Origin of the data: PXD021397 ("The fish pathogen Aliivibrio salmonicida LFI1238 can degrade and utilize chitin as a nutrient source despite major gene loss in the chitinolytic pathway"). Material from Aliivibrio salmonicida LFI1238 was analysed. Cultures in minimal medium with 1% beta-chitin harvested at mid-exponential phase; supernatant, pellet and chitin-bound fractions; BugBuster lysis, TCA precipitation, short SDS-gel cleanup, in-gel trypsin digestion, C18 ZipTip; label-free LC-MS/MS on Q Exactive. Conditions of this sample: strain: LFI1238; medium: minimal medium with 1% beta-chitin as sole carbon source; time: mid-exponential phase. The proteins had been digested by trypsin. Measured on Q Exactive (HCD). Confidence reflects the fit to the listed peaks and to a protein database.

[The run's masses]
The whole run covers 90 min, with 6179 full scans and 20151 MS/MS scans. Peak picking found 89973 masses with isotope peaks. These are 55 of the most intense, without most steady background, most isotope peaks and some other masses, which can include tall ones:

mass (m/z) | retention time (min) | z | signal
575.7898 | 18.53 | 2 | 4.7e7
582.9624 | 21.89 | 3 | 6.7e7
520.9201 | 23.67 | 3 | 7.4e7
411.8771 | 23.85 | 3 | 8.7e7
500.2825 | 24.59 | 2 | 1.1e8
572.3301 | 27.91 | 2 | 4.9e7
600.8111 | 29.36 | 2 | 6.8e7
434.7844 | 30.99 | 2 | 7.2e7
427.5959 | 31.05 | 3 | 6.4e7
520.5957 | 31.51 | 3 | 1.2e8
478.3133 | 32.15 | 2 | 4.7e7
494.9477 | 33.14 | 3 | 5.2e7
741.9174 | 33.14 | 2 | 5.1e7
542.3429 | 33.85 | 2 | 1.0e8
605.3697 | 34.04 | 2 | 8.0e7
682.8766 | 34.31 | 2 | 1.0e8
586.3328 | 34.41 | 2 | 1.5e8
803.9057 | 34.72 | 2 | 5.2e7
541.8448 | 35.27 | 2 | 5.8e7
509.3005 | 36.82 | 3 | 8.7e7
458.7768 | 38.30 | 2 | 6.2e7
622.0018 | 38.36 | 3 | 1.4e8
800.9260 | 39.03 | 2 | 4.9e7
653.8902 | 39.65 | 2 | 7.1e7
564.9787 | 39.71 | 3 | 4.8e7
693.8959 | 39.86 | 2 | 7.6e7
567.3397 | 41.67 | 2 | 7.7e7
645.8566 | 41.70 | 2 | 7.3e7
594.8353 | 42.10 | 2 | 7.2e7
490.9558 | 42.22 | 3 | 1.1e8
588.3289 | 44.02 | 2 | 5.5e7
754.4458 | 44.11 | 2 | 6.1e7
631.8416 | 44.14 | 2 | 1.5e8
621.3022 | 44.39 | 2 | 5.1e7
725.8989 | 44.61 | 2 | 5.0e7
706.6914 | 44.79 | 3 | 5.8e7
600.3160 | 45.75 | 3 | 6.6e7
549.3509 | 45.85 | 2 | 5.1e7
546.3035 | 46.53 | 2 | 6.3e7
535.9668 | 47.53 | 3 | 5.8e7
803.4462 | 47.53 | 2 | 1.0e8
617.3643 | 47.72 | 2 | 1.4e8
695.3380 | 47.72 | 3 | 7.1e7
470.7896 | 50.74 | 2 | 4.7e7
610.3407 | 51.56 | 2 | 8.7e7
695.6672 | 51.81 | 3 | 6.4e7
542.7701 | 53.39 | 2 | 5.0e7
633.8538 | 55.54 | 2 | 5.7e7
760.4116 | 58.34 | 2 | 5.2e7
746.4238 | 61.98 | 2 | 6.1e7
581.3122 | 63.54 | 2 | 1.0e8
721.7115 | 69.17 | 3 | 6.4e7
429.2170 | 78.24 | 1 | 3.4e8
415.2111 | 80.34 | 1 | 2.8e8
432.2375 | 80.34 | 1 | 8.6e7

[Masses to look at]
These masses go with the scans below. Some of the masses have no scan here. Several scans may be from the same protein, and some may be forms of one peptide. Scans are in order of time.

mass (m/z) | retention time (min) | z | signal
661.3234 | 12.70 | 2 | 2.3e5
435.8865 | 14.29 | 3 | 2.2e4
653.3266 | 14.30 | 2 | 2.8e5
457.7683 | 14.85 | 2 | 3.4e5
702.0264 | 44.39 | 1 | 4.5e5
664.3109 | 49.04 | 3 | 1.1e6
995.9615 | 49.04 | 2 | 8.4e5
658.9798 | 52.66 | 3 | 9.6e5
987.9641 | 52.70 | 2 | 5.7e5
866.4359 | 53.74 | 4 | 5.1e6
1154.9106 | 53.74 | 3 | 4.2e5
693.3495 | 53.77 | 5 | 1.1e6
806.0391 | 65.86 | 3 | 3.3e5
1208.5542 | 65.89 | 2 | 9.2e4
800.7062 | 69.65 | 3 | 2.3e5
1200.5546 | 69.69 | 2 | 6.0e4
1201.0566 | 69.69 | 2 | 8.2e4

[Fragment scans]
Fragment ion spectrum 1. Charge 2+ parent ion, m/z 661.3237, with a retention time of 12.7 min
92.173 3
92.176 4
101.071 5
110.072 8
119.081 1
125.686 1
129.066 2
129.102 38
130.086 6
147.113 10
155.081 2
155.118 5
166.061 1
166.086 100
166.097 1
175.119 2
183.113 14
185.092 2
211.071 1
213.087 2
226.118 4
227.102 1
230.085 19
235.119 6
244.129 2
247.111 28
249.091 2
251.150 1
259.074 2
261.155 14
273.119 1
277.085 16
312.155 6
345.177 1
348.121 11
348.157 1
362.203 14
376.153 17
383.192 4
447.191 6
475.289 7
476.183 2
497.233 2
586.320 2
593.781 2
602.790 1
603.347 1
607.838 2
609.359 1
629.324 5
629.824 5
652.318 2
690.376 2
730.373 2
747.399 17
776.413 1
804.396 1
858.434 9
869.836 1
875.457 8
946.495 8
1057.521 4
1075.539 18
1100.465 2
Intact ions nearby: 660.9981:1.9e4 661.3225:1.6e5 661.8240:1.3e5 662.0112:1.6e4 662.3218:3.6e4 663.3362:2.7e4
Fragment matches: imm. Q 101.071, y1-H2O+ 129.102, y1-NH3+ 130.086, y1+ 147.113, b2-CH4SO+ 183.113, y2-NH3+ 244.129, b2+ 247.111, y2+ 261.155, int(QGS) 273.119, b3-CH4SO+ 312.155, y3-NH3+ 345.177, int(M(ox)EA) 348.121, a3+ 348.157, y3+ 362.203, b3+ 376.153, b4-CH4SO+ 383.192, b4+ 447.191, y4+ 475.289, int(M(ox)EAQ) 476.183, y5-NH3+ 586.320, y11-H2O++ 602.790, y5+ 603.347, prec-CH4SO++ 629.324, prec-CH4SO++ 13C 629.824, prec-H2O++ 652.318, y6+ 690.376, y7-NH3+ 730.373, y7+ 747.399, y8-NH3+ 858.434, y8+ 875.457, y9+ 946.495, y10-H2O+ 1057.521, y10+ 1075.539
Likeliest peptide: VM(ox)EAQGSQLTNK (99%)
Protein: Serine hydroxymethyltransferase (glyA, B6EHX0)

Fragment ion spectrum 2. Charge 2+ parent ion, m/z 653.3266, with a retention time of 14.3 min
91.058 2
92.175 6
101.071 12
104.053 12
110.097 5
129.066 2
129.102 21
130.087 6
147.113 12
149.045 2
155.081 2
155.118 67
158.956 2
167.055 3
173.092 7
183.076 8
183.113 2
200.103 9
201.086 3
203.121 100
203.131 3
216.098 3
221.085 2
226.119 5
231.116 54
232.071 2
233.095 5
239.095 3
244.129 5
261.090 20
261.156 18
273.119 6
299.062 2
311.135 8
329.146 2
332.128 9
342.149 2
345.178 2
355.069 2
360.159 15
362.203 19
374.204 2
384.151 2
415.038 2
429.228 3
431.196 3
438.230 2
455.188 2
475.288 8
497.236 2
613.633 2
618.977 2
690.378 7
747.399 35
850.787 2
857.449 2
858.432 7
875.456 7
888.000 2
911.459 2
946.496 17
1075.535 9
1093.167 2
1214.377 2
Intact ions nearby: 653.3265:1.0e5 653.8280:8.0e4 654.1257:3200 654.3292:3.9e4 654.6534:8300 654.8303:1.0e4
Relative to scan 1, the neutral mass is about 15.99 Da lighter. Shared peaks include scan 1's y2+, y3+, y4+, y6+, y7+, y8+, y9+ and y10+. Shifted by that mass: that scan's b2+ to 231.116, b3+ to 360.159, b4+ to 431.196.
Fragment matches: imm. Q 101.071, imm. M 104.053, y1-H2O+ 129.102, y1-NH3+ 130.087, y1+ 147.113, int(EA-CO) 173.092, int(EA-H2O) 183.076, int(AQ) 200.103, int(EA) 201.086, a2+ 203.121, int(SQ) 216.098, b2+ 231.116, int(ME-CO) 233.095, y2-NH3+ 244.129, int(ME) 261.090, y2+ 261.156, int(QGS) 273.119, int(EAQ-H2O) 311.135, int(EAQ) 329.146, int(MEA) 332.128, b3-H2O+ 342.149, y3-NH3+ 345.178, b3+ 360.159, y3+ 362.203, y7++ 374.204, y8-H2O++ 429.228, b4+ 431.196, y8++ 438.230, y4+ 475.288, y6+ 690.378, y7+ 747.399, y8-H2O+ 857.449, y8-NH3+ 858.432, y8+ 875.456, y9+ 946.496, y10+ 1075.535
Likeliest peptide: VMEAQGSQLTNK (99%)
Protein: Serine hydroxymethyltransferase (glyA, B6EHX0)

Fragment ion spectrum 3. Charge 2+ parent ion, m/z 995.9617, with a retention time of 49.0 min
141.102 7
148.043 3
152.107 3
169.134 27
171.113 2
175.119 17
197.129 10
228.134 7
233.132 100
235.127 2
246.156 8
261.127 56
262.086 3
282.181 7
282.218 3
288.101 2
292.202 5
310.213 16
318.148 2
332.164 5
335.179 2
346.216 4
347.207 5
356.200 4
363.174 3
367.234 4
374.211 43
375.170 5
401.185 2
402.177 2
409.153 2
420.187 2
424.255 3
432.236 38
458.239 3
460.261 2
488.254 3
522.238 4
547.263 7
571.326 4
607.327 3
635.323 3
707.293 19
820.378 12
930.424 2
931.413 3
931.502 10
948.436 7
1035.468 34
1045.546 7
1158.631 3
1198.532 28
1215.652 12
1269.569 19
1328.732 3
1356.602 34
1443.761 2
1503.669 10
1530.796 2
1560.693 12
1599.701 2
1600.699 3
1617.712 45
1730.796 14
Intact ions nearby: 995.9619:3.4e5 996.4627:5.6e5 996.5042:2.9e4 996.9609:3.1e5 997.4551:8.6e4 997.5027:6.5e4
Fragment matches: int(IG) 171.113, y1+ 175.119, b2-CH4SO+ 197.129, int(IGG) 228.134, a2+ 233.132, y2+ 246.156, b2+ 261.127, b3-CH4SO+ 310.213, a3+ 346.216, b3-H2O+ 356.200, b4-CH4SO+ 367.234, b3+ 374.211, b5-CH4SO+ 424.255, y3+ 432.236, a5+ 460.261, b5+ 488.254, y4+ 547.263, b6-CH4SO+ 571.326, a6+ 607.327, b6+ 635.323, y5+ 707.293, y6+ 820.378, y7-H2O+ 930.424, y7-NH3+ 931.413, y7+ 948.436, y8+ 1035.468, y9+ 1198.532, y10+ 1269.569, y11+ 1356.602, y12+ 1503.669, y13+ 1560.693, y14-H2O+ 1599.701, y14-NH3+ 1600.699, y14+ 1617.712, y15+ 1730.796
Likeliest peptide: M(ox)IIGGFSAYSQIC(cam)DWAR (99%)
Protein: Serine hydroxymethyltransferase (glyA, B6EHX0)

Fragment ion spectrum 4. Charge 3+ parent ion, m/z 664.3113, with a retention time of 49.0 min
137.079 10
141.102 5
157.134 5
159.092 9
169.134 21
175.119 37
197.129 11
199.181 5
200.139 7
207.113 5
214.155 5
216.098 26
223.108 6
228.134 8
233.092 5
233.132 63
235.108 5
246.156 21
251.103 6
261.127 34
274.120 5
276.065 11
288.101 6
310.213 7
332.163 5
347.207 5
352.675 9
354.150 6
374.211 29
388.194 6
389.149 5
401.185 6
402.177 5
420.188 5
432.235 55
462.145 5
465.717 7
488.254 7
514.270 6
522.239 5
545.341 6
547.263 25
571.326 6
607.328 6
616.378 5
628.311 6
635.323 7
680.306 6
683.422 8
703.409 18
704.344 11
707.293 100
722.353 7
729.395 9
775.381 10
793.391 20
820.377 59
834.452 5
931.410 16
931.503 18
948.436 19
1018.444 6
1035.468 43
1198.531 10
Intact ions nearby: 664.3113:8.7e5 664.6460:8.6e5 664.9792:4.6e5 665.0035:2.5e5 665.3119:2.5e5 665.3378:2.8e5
Same neutral mass as scan 3, at another charge and at about the same time. Recurring here: that scan's y2+, y3+, y4+, y5+, y6+, y7+, y8+ and y9+.
Fragment matches: imm. W 159.092, y1+ 175.119, b2-CH4SO+ 197.129, int(FS-CO) 207.113, int(SQ) 216.098, int(YS-CO) 223.108, int(IGG) 228.134, int(YS-H2O) 233.092, a2+ 233.132, int(FS) 235.108, y2+ 246.156, int(YS) 251.103, b2+ 261.127, int(IC(cam)) 274.120, int(C(cam)D) 276.065, b3-CH4SO+ 310.213, y5++ 354.150, b3+ 374.211, int(IC(cam)D) 389.149, y6-NH3++ 402.177, y3+ 432.235, int(C(cam)DW) 462.145, y7-H2O++ 465.717, b5+ 488.254, y4+ 547.263, b6-CH4SO+ 571.326, a6+ 607.328, b6+ 635.323, b7-H2O+ 704.344, y5+ 707.293, b7+ 722.353, b8-CH4SO+ 729.395, b8-H2O+ 775.381, b8+ 793.391, y6+ 820.377, y7-NH3+ 931.410, y7+ 948.436, y8-NH3+ 1018.444, y8+ 1035.468, y9+ 1198.531
Likeliest peptide: M(ox)IIGGFSAYSQIC(cam)DWAR (99%)
Protein: Serine hydroxymethyltransferase (glyA, B6EHX0)
Likely also present: AIM(ox)MSDLGLNPMSAGTVIR (3+, m/z 665.00): b3+ 332.163, y5+ 545.341, y6+ 616.378, y7+ 703.409, y8+ 834.452, y9+ 931.503

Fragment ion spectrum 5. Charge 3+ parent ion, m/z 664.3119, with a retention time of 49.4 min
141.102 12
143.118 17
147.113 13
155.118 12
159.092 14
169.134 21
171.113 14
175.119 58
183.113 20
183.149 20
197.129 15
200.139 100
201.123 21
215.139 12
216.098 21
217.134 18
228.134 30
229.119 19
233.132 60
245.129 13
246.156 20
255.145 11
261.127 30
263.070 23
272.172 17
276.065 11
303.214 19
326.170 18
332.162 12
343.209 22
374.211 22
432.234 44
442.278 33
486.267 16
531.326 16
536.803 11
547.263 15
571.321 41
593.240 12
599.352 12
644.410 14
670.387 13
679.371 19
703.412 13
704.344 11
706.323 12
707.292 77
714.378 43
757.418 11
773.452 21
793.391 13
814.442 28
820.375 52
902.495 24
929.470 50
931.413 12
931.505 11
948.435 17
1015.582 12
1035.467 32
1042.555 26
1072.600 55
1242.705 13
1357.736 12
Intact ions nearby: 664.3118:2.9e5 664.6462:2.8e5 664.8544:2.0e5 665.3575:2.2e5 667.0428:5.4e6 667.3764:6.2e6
The same precursor as scan 4 and at about the same time. Recurring here: scan 4's y1+, y2+, y3+, y4+, y5+, y6+, y7+ and y8+.
Fragment matches: imm. W 159.092, y1+ 175.119, b2-CH4SO+ 197.129, int(IGG) 228.134, a2+ 233.132, y2+ 246.156, b2+ 261.127, b3+ 374.211, y3+ 432.234, y4+ 547.263, b6-CH4SO+ 571.321, b7-H2O+ 704.344, y5+ 707.292, b8+ 793.391, y6+ 820.375, y7-NH3+ 931.413, y7+ 948.435, y8+ 1035.467
Likeliest peptide: M(ox)IIGGFSAYSQIC(cam)DWAR (99%)
Protein: Serine hydroxymethyltransferase (glyA, B6EHX0)

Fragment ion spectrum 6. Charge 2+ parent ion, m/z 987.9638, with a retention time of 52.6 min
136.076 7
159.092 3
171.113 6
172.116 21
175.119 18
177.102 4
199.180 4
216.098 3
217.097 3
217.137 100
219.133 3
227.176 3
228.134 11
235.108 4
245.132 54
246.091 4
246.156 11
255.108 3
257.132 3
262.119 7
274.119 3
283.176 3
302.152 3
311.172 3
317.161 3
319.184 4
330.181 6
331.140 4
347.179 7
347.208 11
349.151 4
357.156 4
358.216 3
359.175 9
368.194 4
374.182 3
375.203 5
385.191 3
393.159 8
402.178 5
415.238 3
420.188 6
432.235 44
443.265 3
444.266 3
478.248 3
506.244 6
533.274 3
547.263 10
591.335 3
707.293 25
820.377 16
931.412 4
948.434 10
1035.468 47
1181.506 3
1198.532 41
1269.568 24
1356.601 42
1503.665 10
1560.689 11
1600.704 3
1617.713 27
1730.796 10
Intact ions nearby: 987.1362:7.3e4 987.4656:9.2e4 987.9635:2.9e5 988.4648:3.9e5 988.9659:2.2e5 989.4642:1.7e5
Compared with scan 3, the neutral mass is about 16.00 Da lighter. Recurring here: that scan's y8+, y9+, y10+, y11+, y12+, y13+, y14+ and y15+. Shifted by that mass: that scan's b2+ to 245.132, b3+ to 358.216.
Fragment matches: imm. Y 136.076, imm. W 159.092, int(IG) 171.113, y1+ 175.119, int(II-CO) 199.180, int(SQ) 216.098, int(FS-H2O) 217.097, a2+ 217.137, int(II) 227.176, int(IGG) 228.134, int(FS) 235.108, b2+ 245.132, y2+ 246.156, int(GGF) 262.119, int(GGFS) 349.151, b3+ 358.216, int(IGGF) 375.203, int(QIC(cam)) 402.178, b4+ 415.238, y3+ 432.235, y4+ 547.263, y5+ 707.293, y6+ 820.377, y7-NH3+ 931.412, y7+ 948.434, y8+ 1035.468, y9-NH3+ 1181.506, y9+ 1198.532, y10+ 1269.568, y11+ 1356.601, y12+ 1503.665, y13+ 1560.689, y14+ 1617.713, y15+ 1730.796
Likeliest peptide: MIIGGFSAYSQIC(cam)DWAR (99%)
Protein: Serine hydroxymethyltransferase (glyA, B6EHX0)

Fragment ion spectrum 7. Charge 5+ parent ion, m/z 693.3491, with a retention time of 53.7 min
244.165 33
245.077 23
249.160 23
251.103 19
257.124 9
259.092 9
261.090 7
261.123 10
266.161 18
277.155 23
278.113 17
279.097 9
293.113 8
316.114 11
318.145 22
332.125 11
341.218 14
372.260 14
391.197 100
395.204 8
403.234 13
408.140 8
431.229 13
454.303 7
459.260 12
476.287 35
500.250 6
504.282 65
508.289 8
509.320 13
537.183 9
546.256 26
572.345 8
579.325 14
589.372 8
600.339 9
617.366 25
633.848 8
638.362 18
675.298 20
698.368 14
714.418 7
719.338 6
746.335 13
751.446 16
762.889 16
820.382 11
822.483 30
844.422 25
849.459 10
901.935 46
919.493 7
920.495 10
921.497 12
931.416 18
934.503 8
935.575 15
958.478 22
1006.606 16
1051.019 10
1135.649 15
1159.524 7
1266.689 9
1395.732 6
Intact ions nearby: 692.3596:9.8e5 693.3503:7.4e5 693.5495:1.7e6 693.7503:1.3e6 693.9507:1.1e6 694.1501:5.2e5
Fragment matches: y2+ 244.165, int(DE) 245.077, a2+ 249.160, int(DY-CO) 251.103, int(AGQ) 257.124, int(EE) 259.092, int(EM) 261.090, int(PY) 261.123, int(HK) 266.161, b2+ 277.155, int(YN) 278.113, int(DY) 279.097, int(YE) 293.113, int(DEA) 316.114, int(PYG) 318.145, int(MEA) 332.125, int(NII) 341.218, y3+ 372.260, b3+ 391.197, int(EHK) 395.204, y7-NH3++ 403.234, int(DYE) 408.140, int(IPYG) 431.229, a4+ 476.287, b4+ 504.282, int(IEHK) 508.289, y4+ 509.320, int(DYEE) 537.183, int(PYGID) 546.256, a5+ 589.372, b5-NH3+ 600.339, b5+ 617.366, y11++ 633.848, y5+ 638.362, int(PYGIDE) 675.298, y12++ 698.368, b6+ 714.418, y6+ 751.446, y13++ 762.889, y7+ 822.483, y14++ 844.422, y15++ 901.935, b8+ 934.503, y8+ 935.575, y16++ 958.478, y9+ 1006.606, y18++ 1051.019, y10+ 1135.649, y11+ 1266.689, y12+ 1395.732
Likeliest peptide: LYNIIPYGIDEAGQIDYEEMEALAIEHKPK (99%)
Protein: Serine hydroxymethyltransferase (glyA, B6EHX0)

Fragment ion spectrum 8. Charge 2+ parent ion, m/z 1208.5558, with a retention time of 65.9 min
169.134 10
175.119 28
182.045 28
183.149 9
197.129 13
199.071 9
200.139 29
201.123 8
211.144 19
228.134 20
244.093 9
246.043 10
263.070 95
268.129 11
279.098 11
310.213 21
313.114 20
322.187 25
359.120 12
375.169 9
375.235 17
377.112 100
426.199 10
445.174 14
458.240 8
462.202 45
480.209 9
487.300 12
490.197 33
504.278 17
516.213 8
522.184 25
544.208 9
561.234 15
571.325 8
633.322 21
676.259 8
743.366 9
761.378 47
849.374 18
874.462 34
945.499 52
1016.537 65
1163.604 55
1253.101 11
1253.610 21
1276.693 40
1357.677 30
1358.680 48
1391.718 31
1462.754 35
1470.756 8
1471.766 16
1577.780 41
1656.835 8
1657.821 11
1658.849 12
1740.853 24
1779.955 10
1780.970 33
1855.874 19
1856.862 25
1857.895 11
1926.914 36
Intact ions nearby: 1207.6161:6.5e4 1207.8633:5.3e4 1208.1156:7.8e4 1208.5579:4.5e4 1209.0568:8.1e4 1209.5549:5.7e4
Fragment matches: y1+ 175.119, b2-CH4SO+ 199.071, int(NI-CO) 200.139, int(TV) 201.123, int(NI) 228.134, b2+ 263.070, int(DY) 279.098, b3-CH4SO+ 313.114, int(M(ox)NI) 375.169, y3+ 375.235, b3+ 377.112, b4-CH4SO+ 426.199, a4+ 462.202, b4+ 490.197, y4+ 504.278, b5-NH3+ 544.208, b5+ 561.234, y5+ 633.322, b6+ 676.259, y6-H2O+ 743.366, y6+ 761.378, y7+ 874.462, y8+ 945.499, y9+ 1016.537, y10+ 1163.604, y11+ 1276.693, y12+ 1391.718, y13+ 1462.754, y14+ 1577.780, y15+ 1740.853, y16+ 1855.874, y16+ 13C 1856.862, y17+ 1926.914
Likeliest peptide: DM(ox)NIADYDADLFAAIQEETVR (99%)
Protein: Serine hydroxymethyltransferase (glyA, B6EHX0)

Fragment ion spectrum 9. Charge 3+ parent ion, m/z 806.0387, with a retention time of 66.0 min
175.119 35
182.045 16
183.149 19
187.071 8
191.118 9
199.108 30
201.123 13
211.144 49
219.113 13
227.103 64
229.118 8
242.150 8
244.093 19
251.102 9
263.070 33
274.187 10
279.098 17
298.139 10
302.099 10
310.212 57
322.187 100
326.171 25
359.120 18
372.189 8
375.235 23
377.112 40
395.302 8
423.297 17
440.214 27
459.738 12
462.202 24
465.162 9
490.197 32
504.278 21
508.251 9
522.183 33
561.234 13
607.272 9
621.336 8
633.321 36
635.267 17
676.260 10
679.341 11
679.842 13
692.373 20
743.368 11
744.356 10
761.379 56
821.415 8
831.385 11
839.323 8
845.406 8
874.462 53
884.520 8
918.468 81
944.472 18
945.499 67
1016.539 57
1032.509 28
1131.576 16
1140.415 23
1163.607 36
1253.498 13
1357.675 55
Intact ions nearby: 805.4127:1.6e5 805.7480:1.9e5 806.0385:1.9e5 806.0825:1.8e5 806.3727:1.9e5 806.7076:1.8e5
The same neutral mass as scan 8, at another charge and at about the same time. The peaks in common include that scan's y3+, y4+, y5+, y6+, y7+, y8+, y9+ and y10+.
Fragment matches: y1+ 175.119, b2+ 263.070, y2+ 274.187, int(DAD) 302.099, y6-H2O++ 372.189, y3+ 375.235, b3+ 377.112, a4+ 462.202, int(ADYD) 465.162, b4+ 490.197, y4+ 504.278, b5+ 561.234, y5+ 633.321, b6+ 676.260, y6-H2O+ 743.368, y6-NH3+ 744.356, y6+ 761.379, b7+ 839.323, y7+ 874.462, y8+ 945.499, y9+ 1016.539, b10+ 1140.415, y10+ 1163.607, b11+ 1253.498
Likeliest peptide: DM(ox)NIADYDADLFAAIQEETVR (99%)
Protein: Serine hydroxymethyltransferase (glyA, B6EHX0)
Likely also present: YDQDIPLVIPEVNPEALADFR (3+, m/z 805.41): b2+ 279.098, y2+ 322.187, y4+ 508.251, b4+ 522.183, y5+ 621.336, b5+ 635.267, y6+ 692.373, y7+ 821.415, b7+ 845.406, y8+ 918.468, b8+ 944.472, y9+ 1032.509, y10+ 1131.576, y12+ 1357.675

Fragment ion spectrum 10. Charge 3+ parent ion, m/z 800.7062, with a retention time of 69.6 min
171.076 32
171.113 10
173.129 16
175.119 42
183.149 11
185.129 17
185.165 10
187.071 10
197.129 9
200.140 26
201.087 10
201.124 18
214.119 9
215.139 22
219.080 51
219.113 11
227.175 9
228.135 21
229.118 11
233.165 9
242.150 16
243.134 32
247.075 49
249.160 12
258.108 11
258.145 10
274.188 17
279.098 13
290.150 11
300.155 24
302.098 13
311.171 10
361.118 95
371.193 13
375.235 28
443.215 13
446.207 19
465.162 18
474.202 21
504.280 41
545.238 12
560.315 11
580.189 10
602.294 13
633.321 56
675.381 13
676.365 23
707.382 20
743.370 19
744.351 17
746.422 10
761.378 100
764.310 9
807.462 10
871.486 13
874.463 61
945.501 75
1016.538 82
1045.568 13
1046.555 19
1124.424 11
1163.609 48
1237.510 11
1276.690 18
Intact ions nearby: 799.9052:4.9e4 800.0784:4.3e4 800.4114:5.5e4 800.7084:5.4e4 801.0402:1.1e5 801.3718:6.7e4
Relative to scan 9, the neutral mass is about 16.00 Da lighter. Shared peaks include that scan's y3+, y4+, y5+, y6+, y7+, y8+, y9+ and y10+. Shifted by that mass: scan 9's b2+ to 247.075, b3+ to 361.118, b4+ to 474.202, b5+ to 545.238, b10+ to 1124.424.
Fragment matches: int(TV-CO) 173.129, y1+ 175.119, int(IA) 185.129, int(AD) 187.071, int(NI-CO) 200.140, int(TV) 201.124, a2+ 219.080, int(FA) 219.113, int(NI) 228.135, int(DL) 229.118, int(IQ) 242.150, b2+ 247.075, int(QE) 258.108, y2+ 274.188, int(DY) 279.098, int(FAA) 290.150, int(IAD) 300.155, int(DAD) 302.098, b3+ 361.118, int(IQE) 371.193, y3+ 375.235, a4+ 446.207, int(ADYD) 465.162, b4+ 474.202, y4+ 504.280, b5+ 545.238, y5+ 633.321, y6-H2O+ 743.370, y6-NH3+ 744.351, y6+ 761.378, y7+ 874.463, y8+ 945.501, y9+ 1016.538, b10+ 1124.424, y10+ 1163.609, b11+ 1237.510, y11+ 1276.690
Likeliest peptide: DMNIADYDADLFAAIQEETVR (99%)
Protein: Serine hydroxymethyltransferase (glyA, B6EHX0)

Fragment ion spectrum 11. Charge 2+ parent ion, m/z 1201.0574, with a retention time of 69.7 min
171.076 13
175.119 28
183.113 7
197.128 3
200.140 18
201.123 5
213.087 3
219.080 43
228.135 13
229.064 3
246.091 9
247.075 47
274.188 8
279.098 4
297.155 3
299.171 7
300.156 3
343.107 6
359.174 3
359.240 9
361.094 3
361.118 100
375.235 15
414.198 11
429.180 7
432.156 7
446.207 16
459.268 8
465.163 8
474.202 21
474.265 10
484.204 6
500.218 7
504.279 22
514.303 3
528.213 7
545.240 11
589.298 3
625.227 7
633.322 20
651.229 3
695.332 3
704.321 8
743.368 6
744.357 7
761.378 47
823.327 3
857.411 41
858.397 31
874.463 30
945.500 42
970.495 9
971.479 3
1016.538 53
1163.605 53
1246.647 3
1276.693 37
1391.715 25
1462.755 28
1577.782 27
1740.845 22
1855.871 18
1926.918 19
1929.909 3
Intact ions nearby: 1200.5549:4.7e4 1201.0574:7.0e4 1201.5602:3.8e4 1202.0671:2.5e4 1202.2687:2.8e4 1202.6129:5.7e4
Fragment matches: y1+ 175.119, int(TV-H2O) 183.113, int(NI-CO) 200.140, int(TV) 201.123, a2+ 219.080, int(NI) 228.135, b2-H2O+ 229.064, int(MN) 246.091, b2+ 247.075, y2+ 274.188, int(DY) 279.098, int(NIA) 299.171, int(IAD) 300.156, b3-H2O+ 343.107, int(MNI) 359.174, b3+ 361.118, y3+ 375.235, int(NIAD) 414.198, a4+ 446.207, int(ADYD) 465.163, b4+ 474.202, y4+ 504.279, b5-NH3+ 528.213, b5+ 545.240, y5+ 633.322, y6-H2O+ 743.368, y6-NH3+ 744.357, y6+ 761.378, b7+ 823.327, y7+ 874.463, y8+ 945.500, y9+ 1016.538, y10+ 1163.605, y11+ 1276.693, y12+ 1391.715, y13+ 1462.755, y14+ 1577.782, y15+ 1740.845, y16+ 1855.871, y17+ 1926.918
Likeliest peptide: DMNIADYDADLFAAIQEETVR via the M+1 peak (99%)
Protein: Serine hydroxymethyltransferase (glyA, B6EHX0)

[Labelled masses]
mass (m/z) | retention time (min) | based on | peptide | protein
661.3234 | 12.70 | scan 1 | VM(ox)EAQGSQLTNK | glyA
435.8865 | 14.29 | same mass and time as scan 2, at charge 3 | VMEAQGSQLTNK | glyA
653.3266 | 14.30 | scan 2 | VMEAQGSQLTNK | glyA
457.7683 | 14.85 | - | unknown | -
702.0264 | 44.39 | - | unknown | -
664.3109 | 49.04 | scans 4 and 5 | M(ox)IIGGFSAYSQIC(cam)DWAR | glyA
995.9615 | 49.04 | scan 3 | M(ox)IIGGFSAYSQIC(cam)DWAR | glyA
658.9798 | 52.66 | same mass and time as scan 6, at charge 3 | MIIGGFSAYSQIC(cam)DWAR | glyA
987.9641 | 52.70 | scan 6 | MIIGGFSAYSQIC(cam)DWAR | glyA
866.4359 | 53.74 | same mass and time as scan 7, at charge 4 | LYNIIPYGIDEAGQIDYEEMEALAIEHKPK | glyA
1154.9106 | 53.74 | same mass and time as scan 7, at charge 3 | LYNIIPYGIDEAGQIDYEEMEALAIEHKPK | glyA
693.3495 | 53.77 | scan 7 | LYNIIPYGIDEAGQIDYEEMEALAIEHKPK | glyA
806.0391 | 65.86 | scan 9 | DM(ox)NIADYDADLFAAIQEETVR | glyA
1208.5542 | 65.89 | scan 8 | DM(ox)NIADYDADLFAAIQEETVR | glyA
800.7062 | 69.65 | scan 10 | DMNIADYDADLFAAIQEETVR | glyA
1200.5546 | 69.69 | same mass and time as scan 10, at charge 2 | DMNIADYDADLFAAIQEETVR | glyA
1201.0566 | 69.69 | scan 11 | DMNIADYDADLFAAIQEETVR via the M+1 peak | glyA

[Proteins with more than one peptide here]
- Scans 1, 2, 3, 4, 5, 6, 7, 8, 9, 10 and 11: 4 peptides of Serine hydroxymethyltransferase (glyA, B6EHX0). These scans cover residues 5-25, 43-54 and 139-185 of its 416 residues.